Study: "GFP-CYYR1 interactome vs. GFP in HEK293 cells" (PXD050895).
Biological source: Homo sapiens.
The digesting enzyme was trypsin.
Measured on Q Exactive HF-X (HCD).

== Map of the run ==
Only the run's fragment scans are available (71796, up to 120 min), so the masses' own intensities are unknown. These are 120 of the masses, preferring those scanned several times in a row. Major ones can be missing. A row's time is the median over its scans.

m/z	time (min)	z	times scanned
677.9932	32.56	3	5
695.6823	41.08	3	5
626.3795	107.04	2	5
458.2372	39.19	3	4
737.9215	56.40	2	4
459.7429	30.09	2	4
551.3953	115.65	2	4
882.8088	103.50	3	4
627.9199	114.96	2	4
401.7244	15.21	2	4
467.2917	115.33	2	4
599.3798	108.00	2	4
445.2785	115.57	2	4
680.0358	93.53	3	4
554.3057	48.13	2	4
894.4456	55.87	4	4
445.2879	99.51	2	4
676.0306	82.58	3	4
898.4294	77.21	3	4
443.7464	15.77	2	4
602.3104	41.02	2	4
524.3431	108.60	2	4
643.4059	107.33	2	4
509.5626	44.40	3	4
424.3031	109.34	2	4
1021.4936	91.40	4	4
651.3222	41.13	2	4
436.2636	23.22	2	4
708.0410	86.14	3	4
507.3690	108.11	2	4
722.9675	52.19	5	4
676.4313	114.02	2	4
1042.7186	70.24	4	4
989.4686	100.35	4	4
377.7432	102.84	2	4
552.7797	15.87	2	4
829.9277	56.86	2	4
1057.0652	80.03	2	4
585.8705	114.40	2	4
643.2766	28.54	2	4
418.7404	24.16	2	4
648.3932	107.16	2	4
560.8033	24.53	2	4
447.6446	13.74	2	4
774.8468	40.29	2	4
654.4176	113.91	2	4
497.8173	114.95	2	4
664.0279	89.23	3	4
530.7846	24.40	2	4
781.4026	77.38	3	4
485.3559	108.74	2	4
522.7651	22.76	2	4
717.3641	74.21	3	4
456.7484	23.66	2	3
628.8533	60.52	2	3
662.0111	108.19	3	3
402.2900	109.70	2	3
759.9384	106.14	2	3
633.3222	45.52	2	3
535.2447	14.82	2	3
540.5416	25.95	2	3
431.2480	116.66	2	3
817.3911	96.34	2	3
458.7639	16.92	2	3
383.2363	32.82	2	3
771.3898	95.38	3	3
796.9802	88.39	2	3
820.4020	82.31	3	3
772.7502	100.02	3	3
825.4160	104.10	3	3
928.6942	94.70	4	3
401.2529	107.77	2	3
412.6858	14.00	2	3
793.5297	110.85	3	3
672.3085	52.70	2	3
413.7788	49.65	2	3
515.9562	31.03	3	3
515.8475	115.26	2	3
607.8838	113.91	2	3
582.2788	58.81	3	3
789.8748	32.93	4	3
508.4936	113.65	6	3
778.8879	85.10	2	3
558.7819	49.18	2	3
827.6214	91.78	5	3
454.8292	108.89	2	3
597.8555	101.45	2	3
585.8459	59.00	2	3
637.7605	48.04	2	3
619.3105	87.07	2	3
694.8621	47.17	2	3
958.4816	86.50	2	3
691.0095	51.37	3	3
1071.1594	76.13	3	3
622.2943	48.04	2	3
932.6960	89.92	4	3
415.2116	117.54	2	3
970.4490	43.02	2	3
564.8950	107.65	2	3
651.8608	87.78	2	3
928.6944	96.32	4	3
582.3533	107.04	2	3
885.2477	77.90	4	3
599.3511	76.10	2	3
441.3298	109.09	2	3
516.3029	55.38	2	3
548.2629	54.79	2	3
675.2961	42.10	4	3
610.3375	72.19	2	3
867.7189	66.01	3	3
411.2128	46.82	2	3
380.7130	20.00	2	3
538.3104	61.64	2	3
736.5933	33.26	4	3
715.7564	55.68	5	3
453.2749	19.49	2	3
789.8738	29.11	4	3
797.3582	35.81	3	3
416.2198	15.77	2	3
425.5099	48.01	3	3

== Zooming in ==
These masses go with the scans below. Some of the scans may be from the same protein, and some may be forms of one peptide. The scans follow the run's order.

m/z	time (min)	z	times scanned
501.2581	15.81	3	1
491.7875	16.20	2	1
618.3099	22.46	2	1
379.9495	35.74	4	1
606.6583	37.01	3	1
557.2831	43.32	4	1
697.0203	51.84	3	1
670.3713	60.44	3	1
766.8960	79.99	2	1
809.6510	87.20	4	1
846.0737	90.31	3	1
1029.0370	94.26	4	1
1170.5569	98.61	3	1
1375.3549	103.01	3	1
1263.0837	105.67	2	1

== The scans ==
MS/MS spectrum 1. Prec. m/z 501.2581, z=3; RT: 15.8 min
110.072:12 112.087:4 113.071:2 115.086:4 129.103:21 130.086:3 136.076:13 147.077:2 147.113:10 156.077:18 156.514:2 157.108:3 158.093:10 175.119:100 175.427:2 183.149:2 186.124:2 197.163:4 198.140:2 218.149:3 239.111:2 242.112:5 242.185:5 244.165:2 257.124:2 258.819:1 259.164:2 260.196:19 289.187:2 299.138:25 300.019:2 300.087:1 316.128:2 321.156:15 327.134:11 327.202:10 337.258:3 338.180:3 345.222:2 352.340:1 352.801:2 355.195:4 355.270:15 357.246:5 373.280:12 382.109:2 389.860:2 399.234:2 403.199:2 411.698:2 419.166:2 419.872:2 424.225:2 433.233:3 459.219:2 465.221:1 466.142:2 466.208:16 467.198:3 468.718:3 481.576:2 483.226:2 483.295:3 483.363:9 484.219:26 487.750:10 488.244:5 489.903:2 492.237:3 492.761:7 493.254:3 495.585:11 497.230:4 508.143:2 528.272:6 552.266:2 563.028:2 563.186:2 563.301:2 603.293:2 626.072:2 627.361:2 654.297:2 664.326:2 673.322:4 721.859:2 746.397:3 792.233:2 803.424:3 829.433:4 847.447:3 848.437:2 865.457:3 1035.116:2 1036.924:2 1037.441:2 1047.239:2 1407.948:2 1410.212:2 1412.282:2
Assignments:
175.119 → y1+ +R
487.750 → y8++
552.266 → y9++ +E
673.322 → y11++ +LE
399.234 → b3+ +RLE
528.272 → b4+ +E
492.761 → b7++ +HRY
664.326 → b11++
157.108 → y1-H2O+
158.093 → y1-NH3+
803.424 → b6-H2O+
495.585 → parent-NH3+++
110.072 → H immonium
112.087 → R-NH3 immonium
136.076 → Y immonium
Best candidate: RLEEHRYQSAGR - fairly confident, 90%

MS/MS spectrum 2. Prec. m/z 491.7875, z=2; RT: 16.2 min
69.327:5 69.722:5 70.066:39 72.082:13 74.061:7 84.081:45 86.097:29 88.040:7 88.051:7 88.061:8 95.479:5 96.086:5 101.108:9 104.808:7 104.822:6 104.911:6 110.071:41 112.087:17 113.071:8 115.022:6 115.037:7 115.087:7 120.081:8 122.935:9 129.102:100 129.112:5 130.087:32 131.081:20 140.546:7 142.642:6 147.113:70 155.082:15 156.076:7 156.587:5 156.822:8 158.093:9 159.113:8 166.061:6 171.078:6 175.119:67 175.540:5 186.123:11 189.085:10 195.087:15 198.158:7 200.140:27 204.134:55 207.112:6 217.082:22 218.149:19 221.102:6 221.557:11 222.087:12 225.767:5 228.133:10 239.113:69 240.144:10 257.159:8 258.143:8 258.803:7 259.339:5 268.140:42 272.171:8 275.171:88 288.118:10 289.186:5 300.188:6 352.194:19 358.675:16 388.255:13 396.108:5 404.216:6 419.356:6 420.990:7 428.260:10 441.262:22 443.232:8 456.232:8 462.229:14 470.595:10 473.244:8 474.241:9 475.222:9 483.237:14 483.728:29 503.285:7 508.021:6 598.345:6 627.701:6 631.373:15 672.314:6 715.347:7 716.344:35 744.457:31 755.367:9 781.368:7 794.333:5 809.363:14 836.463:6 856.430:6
Assignments:
147.113 → y1+ +K
218.149 → y2+ +A
289.186 → y3+ +A
388.255 → y4+ +V
503.285 → y5+ +D
631.373 → y6+ +K
744.457 → y7+ +I
441.262 → y8++ +H
239.113 → b2+ +TH
352.194 → b3+ +I
836.463 → b8+
129.102 → y1-H2O+
130.087 → y1-NH3+
200.140 → y2-H2O+
221.102 → b2-H2O+
74.061 → a1+
72.082 → V immonium
84.081 → K-NH3 immonium
86.097 → L/I immonium
88.040 → D immonium
101.108 → K immonium
110.071 → H immonium
Best candidate: THIKDVAAK - confident, 99%

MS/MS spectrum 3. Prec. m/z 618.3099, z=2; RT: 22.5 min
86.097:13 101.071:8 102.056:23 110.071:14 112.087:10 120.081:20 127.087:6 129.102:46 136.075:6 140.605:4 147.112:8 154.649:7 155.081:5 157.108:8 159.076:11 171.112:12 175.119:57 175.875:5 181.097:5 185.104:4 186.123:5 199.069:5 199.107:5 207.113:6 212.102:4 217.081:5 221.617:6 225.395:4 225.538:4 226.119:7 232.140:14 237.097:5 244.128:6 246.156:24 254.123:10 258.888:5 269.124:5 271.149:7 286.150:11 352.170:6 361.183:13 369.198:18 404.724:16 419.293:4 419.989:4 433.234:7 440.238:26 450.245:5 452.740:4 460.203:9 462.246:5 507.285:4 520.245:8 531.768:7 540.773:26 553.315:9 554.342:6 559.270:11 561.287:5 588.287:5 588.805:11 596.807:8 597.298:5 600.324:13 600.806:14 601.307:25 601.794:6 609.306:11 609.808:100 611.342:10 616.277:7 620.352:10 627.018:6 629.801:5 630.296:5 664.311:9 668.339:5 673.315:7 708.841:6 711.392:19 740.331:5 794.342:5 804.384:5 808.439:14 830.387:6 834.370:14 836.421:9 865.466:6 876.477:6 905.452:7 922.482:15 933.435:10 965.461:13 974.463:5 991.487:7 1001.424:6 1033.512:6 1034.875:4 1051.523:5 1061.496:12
Assignments:
175.119 → y1+ +R
620.352 → y5+
836.421 → y7+ +SE
965.461 → y8+ +E
561.287 → y9++ +R
271.149 → b2+ +NR
616.277 → b5+ +ESE
834.370 → b7+ +AF
933.435 → b8+ +V
1061.496 → b9+ +Q
157.108 → y1-H2O+
286.150 → y2-NH3+
254.123 → b2-NH3+
609.306 → parent-H2O++
101.071 → Q immonium
102.056 → E immonium
112.087 → R-NH3 immonium
120.081 → F immonium
Best candidate: NRESEAFVQR - confident, 99%

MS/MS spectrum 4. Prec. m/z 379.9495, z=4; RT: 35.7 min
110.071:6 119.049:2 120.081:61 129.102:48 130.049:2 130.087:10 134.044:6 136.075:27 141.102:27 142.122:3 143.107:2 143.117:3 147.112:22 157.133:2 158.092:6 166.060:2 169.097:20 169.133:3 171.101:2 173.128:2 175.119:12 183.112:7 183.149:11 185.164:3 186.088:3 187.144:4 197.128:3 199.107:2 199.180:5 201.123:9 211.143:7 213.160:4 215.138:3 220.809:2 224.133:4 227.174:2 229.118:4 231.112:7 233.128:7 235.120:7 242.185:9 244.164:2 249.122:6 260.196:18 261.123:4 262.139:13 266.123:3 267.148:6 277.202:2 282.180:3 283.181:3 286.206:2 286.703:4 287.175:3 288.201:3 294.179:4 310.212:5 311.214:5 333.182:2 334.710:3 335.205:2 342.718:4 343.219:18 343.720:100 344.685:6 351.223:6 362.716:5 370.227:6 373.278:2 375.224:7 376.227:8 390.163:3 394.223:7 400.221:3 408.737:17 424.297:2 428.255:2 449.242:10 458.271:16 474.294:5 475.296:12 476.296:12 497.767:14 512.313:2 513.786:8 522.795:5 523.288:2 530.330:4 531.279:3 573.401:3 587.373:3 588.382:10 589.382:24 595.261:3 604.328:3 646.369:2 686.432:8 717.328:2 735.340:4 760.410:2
Assignments:
147.112 → y1+ +K
260.196 → y2+ +I
375.224 → y3+ +D
449.242 → y7++
497.767 → y8++ +P
229.118 → b2+ +VE
129.102 → y1-H2O+
130.087 → y1-NH3+
242.185 → y2-H2O+
201.123 → a2+
735.340 → internal PHQEKD
110.071 → H immonium
120.081 → F immonium
Best candidate: VEFFPHQEKDIK - confident, 99%

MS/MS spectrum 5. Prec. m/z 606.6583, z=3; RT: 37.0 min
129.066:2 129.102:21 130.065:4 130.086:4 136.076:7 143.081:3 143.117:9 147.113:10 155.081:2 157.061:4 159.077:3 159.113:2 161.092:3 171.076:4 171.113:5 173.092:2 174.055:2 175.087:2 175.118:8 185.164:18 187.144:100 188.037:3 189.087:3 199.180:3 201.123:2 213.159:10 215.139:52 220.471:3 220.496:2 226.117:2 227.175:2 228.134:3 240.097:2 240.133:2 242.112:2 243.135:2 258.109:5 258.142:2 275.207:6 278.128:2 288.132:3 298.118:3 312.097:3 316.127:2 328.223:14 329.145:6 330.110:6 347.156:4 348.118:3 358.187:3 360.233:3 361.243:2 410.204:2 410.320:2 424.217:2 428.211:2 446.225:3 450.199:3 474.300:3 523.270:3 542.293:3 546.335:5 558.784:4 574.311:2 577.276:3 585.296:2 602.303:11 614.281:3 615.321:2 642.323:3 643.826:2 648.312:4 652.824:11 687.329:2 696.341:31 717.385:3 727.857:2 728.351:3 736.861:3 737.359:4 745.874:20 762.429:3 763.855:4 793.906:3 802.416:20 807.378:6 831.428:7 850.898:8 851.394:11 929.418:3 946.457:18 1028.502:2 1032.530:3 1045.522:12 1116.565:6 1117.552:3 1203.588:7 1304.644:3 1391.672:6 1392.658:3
Assignments:
147.113 → y1+ +K
275.207 → y2+ +K
474.300 → y4+ +AQ
717.385 → y6+ +NE
831.428 → y7+ +N
946.457 → y8+ +D
1045.522 → y9+ +V
523.270 → y9++
1116.565 → y10+ +A
558.784 → y10++
1203.588 → y11+ +S
602.303 → y11++
1304.644 → y12+ +T
652.824 → y12++
1391.672 → y13+ +S
696.341 → y13++
745.874 → y14++ +V
802.416 → y15++ +L
215.139 → b2+ +TL
328.223 → b3+ +L
129.102 → y1-H2O+
130.086 → y1-NH3+
1028.502 → y9-NH3+
643.826 → y12-H2O++
687.329 → y13-H2O++
736.861 → y14-H2O++
737.359 → y14-NH3++
793.906 → y15-NH3++
187.144 → a2+
143.117 → internal AV-CO
159.077 → internal SA
161.092 → internal ST-CO
171.076 → internal ST-H2O
171.113 → internal AV
185.164 → internal LV-CO
189.087 → internal ST
199.180 → internal LL-CO
213.159 → internal LV
227.175 → internal LL
240.133 → internal SAV-H2O
258.142 → internal SAV
329.145 → internal VDN
347.156 → internal STSA
Best candidate: TLLVSTSAVDNNEAQKK - confident, 99%

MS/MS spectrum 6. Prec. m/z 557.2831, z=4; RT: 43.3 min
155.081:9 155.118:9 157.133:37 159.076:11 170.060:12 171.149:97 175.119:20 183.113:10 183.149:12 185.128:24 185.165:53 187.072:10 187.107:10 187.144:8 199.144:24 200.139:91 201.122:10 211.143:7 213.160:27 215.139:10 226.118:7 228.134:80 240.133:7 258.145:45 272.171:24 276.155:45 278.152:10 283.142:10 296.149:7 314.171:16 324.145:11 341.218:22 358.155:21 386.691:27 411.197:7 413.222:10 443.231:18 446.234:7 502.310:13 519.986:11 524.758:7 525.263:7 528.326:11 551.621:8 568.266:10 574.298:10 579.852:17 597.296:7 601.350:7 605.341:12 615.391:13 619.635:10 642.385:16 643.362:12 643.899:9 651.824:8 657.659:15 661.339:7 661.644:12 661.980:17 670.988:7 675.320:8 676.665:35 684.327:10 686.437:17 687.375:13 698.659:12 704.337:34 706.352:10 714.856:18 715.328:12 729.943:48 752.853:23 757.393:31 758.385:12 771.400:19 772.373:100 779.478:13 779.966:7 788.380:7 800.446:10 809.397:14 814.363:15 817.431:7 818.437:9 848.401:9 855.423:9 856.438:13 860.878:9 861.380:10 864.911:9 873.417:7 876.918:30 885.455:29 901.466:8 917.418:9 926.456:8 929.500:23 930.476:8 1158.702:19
Assignments:
276.155 → y2+ +EK
684.327 → y11++
752.853 → y12++ +H
809.397 → y13++ +L
873.417 → y14++ +Q
657.659 → y16+++ +PQ
676.665 → y17+++ +G
199.144 → b2+ +VV
258.145 → y2-H2O+
675.320 → y11-H2O++
864.911 → y14-NH3++
171.149 → a2+
Best candidate: VVGPQQLHSETNERLFDEK - fairly confident, 90%

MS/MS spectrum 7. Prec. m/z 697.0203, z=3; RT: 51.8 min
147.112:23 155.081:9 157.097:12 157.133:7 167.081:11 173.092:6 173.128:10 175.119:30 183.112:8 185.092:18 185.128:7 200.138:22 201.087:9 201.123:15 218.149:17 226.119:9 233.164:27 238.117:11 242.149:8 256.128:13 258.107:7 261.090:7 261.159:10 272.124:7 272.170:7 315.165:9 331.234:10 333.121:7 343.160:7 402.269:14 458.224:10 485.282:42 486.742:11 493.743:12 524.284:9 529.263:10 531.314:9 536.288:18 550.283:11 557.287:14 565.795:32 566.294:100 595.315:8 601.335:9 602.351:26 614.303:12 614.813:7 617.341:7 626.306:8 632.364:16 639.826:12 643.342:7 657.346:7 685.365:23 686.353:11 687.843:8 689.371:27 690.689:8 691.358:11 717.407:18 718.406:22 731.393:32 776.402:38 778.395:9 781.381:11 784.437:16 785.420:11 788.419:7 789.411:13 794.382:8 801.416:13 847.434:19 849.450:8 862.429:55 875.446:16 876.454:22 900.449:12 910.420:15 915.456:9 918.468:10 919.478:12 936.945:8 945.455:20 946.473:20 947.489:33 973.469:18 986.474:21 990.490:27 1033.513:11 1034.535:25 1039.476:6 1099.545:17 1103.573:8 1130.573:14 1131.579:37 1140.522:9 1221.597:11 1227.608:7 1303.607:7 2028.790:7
Assignments:
147.112 → y1+ +K
218.149 → y2+ +A
331.234 → y3+ +L
402.269 → y4+ +A
531.314 → y5+ +E
602.351 → y6+ +A
731.393 → y7+ +E
862.429 → y8+ +M
990.490 → y9+ +Q
1103.573 → y10+ +L
945.455 → y17++
200.138 → b2+ +AK
315.165 → b3+ +D
529.263 → b5+ +VD
657.346 → b6+ +K
915.456 → b8+ +EE
458.224 → b8++
986.474 → b9+ +A
493.743 → b9++
1099.545 → b10+ +L
550.283 → b10++
1227.608 → b11+ +Q
614.303 → b11++
201.123 → y2-NH3+
973.469 → y9-NH3+
486.742 → y9-H2O++
936.945 → y17-NH3++
183.112 → b2-NH3+
256.128 → b5-H2O++
272.124 → internal AEA
Best candidate: AKDVDKEEALQMEAEALAK - confident, 99%

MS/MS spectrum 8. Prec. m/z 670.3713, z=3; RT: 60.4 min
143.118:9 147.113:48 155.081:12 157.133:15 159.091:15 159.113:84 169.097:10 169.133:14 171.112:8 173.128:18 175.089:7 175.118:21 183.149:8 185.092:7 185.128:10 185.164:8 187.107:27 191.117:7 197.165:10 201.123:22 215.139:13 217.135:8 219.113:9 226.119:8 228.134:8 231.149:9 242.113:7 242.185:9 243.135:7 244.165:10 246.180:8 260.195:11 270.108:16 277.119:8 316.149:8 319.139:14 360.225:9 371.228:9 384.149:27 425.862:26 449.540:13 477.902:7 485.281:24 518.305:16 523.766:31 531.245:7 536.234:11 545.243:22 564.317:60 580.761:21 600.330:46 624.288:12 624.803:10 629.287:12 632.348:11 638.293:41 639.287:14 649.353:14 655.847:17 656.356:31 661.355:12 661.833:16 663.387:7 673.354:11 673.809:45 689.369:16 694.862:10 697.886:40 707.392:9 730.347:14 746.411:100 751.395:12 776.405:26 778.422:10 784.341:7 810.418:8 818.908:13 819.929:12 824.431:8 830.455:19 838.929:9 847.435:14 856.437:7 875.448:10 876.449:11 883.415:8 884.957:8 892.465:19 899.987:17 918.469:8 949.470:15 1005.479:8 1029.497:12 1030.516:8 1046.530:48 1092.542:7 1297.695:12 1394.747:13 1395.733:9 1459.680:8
Assignments:
147.113 → y1+ +K
260.195 → y2+ +L
1297.695 → y11+
649.353 → y11++
1394.747 → y12+ +P
697.886 → y12++
746.411 → y13++ +P
242.185 → b2+ +KI
371.228 → b3+ +E
518.305 → b4+ +F
818.908 → b14++
875.448 → b15++ +I
689.369 → y12-NH3++
810.418 → b14-NH3++
Best candidate: KIEFPPPNEEARLDILK - confident, 99%

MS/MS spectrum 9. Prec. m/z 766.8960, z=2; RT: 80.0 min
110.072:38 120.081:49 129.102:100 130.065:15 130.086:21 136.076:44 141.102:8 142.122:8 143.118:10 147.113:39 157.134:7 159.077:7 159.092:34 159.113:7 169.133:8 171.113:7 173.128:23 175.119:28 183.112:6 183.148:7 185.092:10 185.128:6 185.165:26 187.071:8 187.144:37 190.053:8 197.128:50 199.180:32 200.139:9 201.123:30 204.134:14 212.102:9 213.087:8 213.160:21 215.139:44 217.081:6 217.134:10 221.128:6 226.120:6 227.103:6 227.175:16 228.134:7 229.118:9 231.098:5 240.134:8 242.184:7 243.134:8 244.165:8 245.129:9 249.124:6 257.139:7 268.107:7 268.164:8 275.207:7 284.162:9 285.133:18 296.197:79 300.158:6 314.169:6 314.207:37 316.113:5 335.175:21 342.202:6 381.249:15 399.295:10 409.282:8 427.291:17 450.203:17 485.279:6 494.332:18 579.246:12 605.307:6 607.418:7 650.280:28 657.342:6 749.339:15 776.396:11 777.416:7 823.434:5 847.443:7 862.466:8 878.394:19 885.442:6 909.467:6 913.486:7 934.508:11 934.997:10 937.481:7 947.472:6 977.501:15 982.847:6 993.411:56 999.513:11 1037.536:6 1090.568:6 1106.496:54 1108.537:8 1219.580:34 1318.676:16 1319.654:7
Assignments:
147.113 → y1+ +K
204.134 → y2+ +G
335.175 → y3+ +M
450.203 → y4+ +D
579.246 → y5+ +E
650.280 → y6+ +A
749.339 → y7+ +V
878.394 → y8+ +E
993.411 → y9+ +D
1106.496 → y10+ +L
1219.580 → y11+ +L
1318.676 → y12+ +V
215.139 → b2+ +IT
314.207 → b3+ +V
427.291 → b4+ +L
129.102 → y1-H2O+
130.086 → y1-NH3+
197.128 → b2-H2O+
296.197 → b3-H2O+
409.282 → b4-H2O+
187.144 → a2+
399.295 → a4+
300.158 → internal EVA
316.113 → internal AED
342.202 → internal LLD
Best candidate: ITVLLDEVAEDMGK - confident, 99%

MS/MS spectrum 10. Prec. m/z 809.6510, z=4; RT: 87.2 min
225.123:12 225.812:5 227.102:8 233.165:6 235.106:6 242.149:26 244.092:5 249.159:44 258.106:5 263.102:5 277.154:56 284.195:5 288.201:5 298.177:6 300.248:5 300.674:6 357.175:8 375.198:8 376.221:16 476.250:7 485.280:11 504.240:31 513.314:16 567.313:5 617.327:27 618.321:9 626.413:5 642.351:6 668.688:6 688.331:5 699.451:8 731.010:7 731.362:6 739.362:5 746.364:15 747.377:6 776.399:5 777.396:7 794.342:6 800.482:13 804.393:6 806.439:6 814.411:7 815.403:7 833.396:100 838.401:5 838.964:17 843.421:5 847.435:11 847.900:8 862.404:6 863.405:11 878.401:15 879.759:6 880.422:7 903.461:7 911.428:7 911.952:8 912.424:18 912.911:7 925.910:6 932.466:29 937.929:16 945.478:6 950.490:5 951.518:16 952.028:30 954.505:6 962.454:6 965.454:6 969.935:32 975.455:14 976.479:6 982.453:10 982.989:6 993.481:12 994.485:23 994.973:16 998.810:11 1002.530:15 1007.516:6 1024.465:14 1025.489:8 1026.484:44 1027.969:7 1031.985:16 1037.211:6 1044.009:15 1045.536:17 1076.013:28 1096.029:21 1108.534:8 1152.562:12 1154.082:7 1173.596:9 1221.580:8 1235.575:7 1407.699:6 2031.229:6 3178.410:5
Assignments:
375.198 → y3+ +AER
617.327 → y5+ +LE
746.364 → y6+ +E
833.396 → y7+ +S
932.466 → y8+ +V
1045.536 → y9+ +L
1173.596 → y10+ +Q
806.439 → y14++
998.810 → y26+++
242.149 → b2+ +LQ
357.175 → b3+ +D
504.240 → b4+ +F
925.910 → b16++
982.453 → b17++ +I
1031.985 → b18++ +V
688.331 → b18+++
1096.029 → b19++ +Q
731.010 → b19+++
1152.562 → b20++ +L
815.403 → y7-H2O+
225.123 → b2-NH3+
476.250 → a4+
567.313 → internal PEIVQ
Best candidate: LQDFYDSTAGKFNHPEIVQLVSELEAER - fairly confident, 90%

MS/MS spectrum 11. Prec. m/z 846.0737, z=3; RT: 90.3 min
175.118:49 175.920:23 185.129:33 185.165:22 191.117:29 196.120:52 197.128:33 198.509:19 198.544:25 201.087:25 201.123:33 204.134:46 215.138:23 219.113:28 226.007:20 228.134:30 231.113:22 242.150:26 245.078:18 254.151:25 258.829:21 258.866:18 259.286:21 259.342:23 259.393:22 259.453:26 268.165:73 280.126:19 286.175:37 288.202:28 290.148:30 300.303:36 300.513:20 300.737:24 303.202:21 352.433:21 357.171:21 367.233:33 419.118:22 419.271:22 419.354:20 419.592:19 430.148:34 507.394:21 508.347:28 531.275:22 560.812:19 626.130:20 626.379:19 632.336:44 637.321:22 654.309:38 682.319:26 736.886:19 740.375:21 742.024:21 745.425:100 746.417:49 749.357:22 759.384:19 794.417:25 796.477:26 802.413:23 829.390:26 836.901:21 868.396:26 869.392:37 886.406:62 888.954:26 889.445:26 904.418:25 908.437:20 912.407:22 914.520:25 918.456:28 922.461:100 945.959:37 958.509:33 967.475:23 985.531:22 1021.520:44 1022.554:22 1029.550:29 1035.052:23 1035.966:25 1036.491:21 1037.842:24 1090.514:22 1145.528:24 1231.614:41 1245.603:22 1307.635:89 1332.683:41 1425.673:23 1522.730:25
Assignments:
175.118 → y1+ +R
288.202 → y2+ +L
632.336 → y5+ +TNE
745.425 → y6+ +L
1029.550 → y9+ +ANV
1231.614 → y11+ +SD
1332.683 → y12+ +T
967.475 → y19++
1090.514 → y21++ +DM
228.134 → b2+ +LN
357.171 → b3+ +E
Best candidate: LNEDMACSVAGITSDANVLTNELR - fairly confident, 90%

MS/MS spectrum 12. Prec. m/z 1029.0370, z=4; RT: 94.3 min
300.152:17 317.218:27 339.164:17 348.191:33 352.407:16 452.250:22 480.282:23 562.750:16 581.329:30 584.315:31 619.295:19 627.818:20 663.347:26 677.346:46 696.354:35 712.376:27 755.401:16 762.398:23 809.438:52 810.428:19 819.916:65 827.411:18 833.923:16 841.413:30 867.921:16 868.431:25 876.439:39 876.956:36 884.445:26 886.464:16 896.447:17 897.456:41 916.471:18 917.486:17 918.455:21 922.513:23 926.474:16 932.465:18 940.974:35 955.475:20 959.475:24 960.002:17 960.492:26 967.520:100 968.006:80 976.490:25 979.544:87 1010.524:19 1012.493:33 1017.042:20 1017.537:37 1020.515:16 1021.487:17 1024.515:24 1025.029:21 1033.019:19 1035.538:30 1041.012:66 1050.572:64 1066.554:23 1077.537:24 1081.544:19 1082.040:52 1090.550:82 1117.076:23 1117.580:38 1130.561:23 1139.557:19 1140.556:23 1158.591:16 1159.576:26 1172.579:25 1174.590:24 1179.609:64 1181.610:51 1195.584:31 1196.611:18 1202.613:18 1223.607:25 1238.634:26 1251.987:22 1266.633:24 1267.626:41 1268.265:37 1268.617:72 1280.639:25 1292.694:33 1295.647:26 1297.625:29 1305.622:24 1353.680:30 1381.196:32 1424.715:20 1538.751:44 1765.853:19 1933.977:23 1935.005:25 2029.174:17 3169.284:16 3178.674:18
Assignments:
317.218 → y3+ +LGK
480.282 → y4+ +Y
581.329 → y5+ +T
696.354 → y6+ +D
809.438 → y7+ +L
922.513 → y8+ +I
979.544 → y9+ +G
1050.572 → y10+ +A
1179.609 → y11+ +E
1292.694 → y12+ +L
1538.751 → y14+ +DM
833.923 → y15++ +K
967.520 → y18++ +PAV
1017.042 → y19++ +V
1117.076 → y21++ +AE
1181.610 → y22++ +E
1295.647 → y24++ +DI
348.191 → b3+ +LYA
584.315 → b5+ +VH
712.376 → b6+ +Q
841.413 → b7+ +E
1012.493 → b9+ +GN
627.818 → b11++ +KN
1353.680 → b12+ +V
677.346 → b12++
762.398 → b14++ +GL
819.916 → b15++ +D
940.974 → b17++ +IE
976.490 → b18++ +A
1041.012 → b19++ +E
1090.550 → b20++ +V
1174.590 → b22++ +PA
897.456 → b25+++ +VKD
619.295 → b11-NH3++
932.465 → b17-NH3++
1933.977 → b18-H2O+
1081.544 → b20-H2O++
1082.040 → b20-NH3++
1130.561 → b21-NH3++
1024.515 → parent-H2O++++
300.152 → internal AEV
1017.537 → y19++ 13C
1117.580 → y21++ 13C
Best candidate: LYAVHQEGNKNVGLDIEAEVPAVKDMLEAGILDTYLGK - confident, 99%

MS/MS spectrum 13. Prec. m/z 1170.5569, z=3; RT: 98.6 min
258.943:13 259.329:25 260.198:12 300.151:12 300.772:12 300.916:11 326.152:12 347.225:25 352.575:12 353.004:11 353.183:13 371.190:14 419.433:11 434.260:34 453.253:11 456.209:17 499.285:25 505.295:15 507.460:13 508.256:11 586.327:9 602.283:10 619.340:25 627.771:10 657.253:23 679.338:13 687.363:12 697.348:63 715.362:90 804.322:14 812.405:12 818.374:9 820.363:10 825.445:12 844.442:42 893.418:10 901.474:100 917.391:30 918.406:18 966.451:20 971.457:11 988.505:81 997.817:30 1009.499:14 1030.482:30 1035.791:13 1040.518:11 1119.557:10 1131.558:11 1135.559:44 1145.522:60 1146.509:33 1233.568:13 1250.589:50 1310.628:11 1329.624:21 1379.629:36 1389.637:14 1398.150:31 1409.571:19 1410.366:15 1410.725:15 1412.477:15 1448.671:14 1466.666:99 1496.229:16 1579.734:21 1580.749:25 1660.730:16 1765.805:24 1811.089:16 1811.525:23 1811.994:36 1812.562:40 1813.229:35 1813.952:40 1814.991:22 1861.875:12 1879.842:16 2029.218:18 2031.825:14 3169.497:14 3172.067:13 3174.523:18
Assignments:
260.198 → y2+ +LK
347.225 → y3+ +S
434.260 → y4+ +S
505.295 → y5+ +A
619.340 → y6+ +N
844.442 → y8+ +PQ
901.474 → y9+ +G
988.505 → y10+ +S
1135.559 → y11+ +F
1250.589 → y12+ +D
1379.629 → y13+ +E
1466.666 → y14+ +S
1579.734 → y15+ +L
1765.805 → y17+ +DA
1398.150 → y26++
602.283 → b5+
715.362 → b6+ +L
812.405 → b7+ +P
1040.518 → b9+ +PM
971.457 → y10-NH3+
1233.568 → y12-NH3+
1448.671 → y14-H2O+
1861.875 → y18-NH3+
1389.637 → y26-NH3++
456.209 → b4-H2O+
697.348 → b6-H2O+
687.363 → a6+
326.152 → internal PPM
353.183 → internal EQL-H2O
371.190 → internal EQL
499.285 → internal KEQL
657.253 → internal PPMSED
1580.749 → y15+ 13C
Best candidate: ESKEQLPPMSEDFLLDALSEDFSGPQNASSLK - confident, 99%

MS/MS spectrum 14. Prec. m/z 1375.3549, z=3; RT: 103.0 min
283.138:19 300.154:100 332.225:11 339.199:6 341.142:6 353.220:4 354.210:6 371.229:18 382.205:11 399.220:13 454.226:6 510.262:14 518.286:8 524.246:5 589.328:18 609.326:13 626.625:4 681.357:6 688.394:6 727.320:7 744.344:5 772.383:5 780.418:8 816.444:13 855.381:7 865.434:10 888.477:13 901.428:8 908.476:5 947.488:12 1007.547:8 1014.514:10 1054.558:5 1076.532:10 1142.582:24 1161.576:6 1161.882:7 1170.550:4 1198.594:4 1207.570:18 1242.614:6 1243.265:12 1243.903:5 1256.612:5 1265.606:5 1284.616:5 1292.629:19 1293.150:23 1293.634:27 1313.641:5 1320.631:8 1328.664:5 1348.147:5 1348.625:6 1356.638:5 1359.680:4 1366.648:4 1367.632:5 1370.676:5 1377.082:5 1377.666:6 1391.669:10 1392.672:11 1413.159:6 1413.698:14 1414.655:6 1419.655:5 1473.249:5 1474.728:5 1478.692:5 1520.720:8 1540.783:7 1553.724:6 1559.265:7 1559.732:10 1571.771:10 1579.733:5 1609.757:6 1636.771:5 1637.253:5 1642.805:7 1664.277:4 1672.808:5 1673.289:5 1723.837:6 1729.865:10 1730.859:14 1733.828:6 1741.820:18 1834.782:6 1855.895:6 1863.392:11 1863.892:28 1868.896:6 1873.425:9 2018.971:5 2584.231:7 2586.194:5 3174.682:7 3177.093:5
Assignments:
332.225 → y3+ +KGK
518.286 → y5+ +AD
589.328 → y6+ +A
688.394 → y7+ +V
816.444 → y9+ +GA
947.488 → y10+ +M
1076.532 → y11+ +E
1207.570 → y12+ +M
1320.631 → y13+ +I
1391.669 → y14+ +A
1729.865 → y17+ +PLQ
865.434 → y17++
2584.231 → y25+
1292.629 → y25++
1356.638 → y26++ +Q
1559.265 → y29++ +YEL
1672.808 → y31++ +QV
1863.392 → y35++
300.154 → b3+ +AID
399.220 → b4+ +V
681.357 → b7+ +PGQ
780.418 → b8+ +V
908.476 → b9+ +Q
1007.547 → b10+ +V
1540.783 → b14+
1348.147 → y26-NH3++
1664.277 → y31-NH3++
283.138 → internal PGQ
339.199 → internal LQP
341.142 → internal DQP
382.205 → internal VPGQ
454.226 → internal DQPL
510.262 → internal PGQVQ
609.326 → internal PGQVQV
1392.672 → y14+ 13C
1730.859 → y17+ 13C
1863.892 → y35++ 13C
Best candidate: AIDVPGQVQVYELQPSNLEADQPLQAIMEMGAVAADKGK - fairly confident, 90%

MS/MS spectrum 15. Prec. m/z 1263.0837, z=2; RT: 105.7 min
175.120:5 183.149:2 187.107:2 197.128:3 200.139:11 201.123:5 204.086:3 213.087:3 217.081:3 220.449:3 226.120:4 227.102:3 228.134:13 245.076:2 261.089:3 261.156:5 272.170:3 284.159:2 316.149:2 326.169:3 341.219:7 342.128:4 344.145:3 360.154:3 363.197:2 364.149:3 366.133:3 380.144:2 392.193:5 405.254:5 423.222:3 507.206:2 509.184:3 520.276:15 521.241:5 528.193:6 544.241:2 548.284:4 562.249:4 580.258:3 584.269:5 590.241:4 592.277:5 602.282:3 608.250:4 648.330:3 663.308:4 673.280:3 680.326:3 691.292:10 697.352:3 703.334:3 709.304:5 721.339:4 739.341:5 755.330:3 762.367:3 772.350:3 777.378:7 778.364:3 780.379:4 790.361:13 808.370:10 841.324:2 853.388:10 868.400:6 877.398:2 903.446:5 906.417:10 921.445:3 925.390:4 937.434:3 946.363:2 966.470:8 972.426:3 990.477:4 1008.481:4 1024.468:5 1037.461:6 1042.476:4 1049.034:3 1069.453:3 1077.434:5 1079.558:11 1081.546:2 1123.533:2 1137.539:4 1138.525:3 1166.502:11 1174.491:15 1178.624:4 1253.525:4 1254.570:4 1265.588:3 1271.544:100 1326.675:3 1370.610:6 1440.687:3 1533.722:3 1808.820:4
Assignments:
366.133 → y3+ +MES
1077.434 → y9+
1174.491 → y10+ +P
1271.544 → y11+ +P
1370.610 → y12+ +V
201.123 → b2+ +SL
580.258 → b5+ +TYD
709.304 → b6+ +E
808.370 → b7+ +V
921.445 → b8+ +I
1008.481 → b9+ +S
217.081 → y2-H2O+
1253.525 → y11-H2O+
284.159 → b3-H2O+
562.249 → b5-H2O+
691.292 → b6-H2O+
790.361 → b7-H2O+
903.446 → b8-H2O+
990.477 → b9-H2O+
1137.539 → b10-H2O+
780.379 → a7+
1254.570 → parent-NH3++
326.169 → internal PLD
344.145 → internal DEV
380.144 → internal TYD
423.222 → internal PPLD
507.206 → internal YDEV
509.184 → internal TYDE
520.276 → internal PPPLD
648.330 → internal PPPLDQ
680.326 → internal PPLDQE
Best candidate: SLTYDEVISFVPPPLDQEEMES - confident, 99%

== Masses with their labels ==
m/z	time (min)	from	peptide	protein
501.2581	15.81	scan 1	RLEEHRYQSAGR	CEPT1
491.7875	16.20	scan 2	THIKDVAAK	PIK3C2A
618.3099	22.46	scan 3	NRESEAFVQR	TIMM29
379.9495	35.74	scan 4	VEFFPHQEKDIK	RBM26
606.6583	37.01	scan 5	TLLVSTSAVDNNEAQKK	RBM26
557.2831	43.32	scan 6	VVGPQQLHSETNERLFDEK	TIMM29
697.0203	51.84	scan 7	AKDVDKEEALQMEAEALAK	PIK3C2A
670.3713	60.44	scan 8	KIEFPPPNEEARLDILK	PSMC5
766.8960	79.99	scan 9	ITVLLDEVAEDMGK	MALT1
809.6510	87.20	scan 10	LQDFYDSTAGKFNHPEIVQLVSELEAER	HDDC2
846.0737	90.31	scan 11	LNEDMACSVAGITSDANVLTNELR	PSMA4
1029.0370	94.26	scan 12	LYAVHQEGNKNVGLDIEAEVPAVKDMLEAGILDTYLGK	CCT8
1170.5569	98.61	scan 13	ESKEQLPPMSEDFLLDALSEDFSGPQNASSLK	CAST
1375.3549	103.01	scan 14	AIDVPGQVQVYELQPSNLEADQPLQAIMEMGAVAADKGK	BAG3
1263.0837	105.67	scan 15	SLTYDEVISFVPPPLDQEEMES	MAPK14

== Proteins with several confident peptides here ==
- Scans 2 and 7: 2 peptides of Phosphatidylinositol 4-phosphate 3-kinase C2 domain-containing subunit alpha (PIK3C2A, O00443). These scans cover residues 23-41 and 1494-1502 of its 1686 residues.
- Scans 3 and 6: 2 peptides of Mitochondrial import inner membrane translocase subunit Tim29 (TIMM29, Q9BSF4). These scans cover residues 103-112 and 198-216 of its 260 residues.
- Scans 4 and 5: 2 peptides of RNA-binding protein 26 (RBM26, Q5T8P6). These scans cover residues 95-106 and 710-726 of its 1007 residues.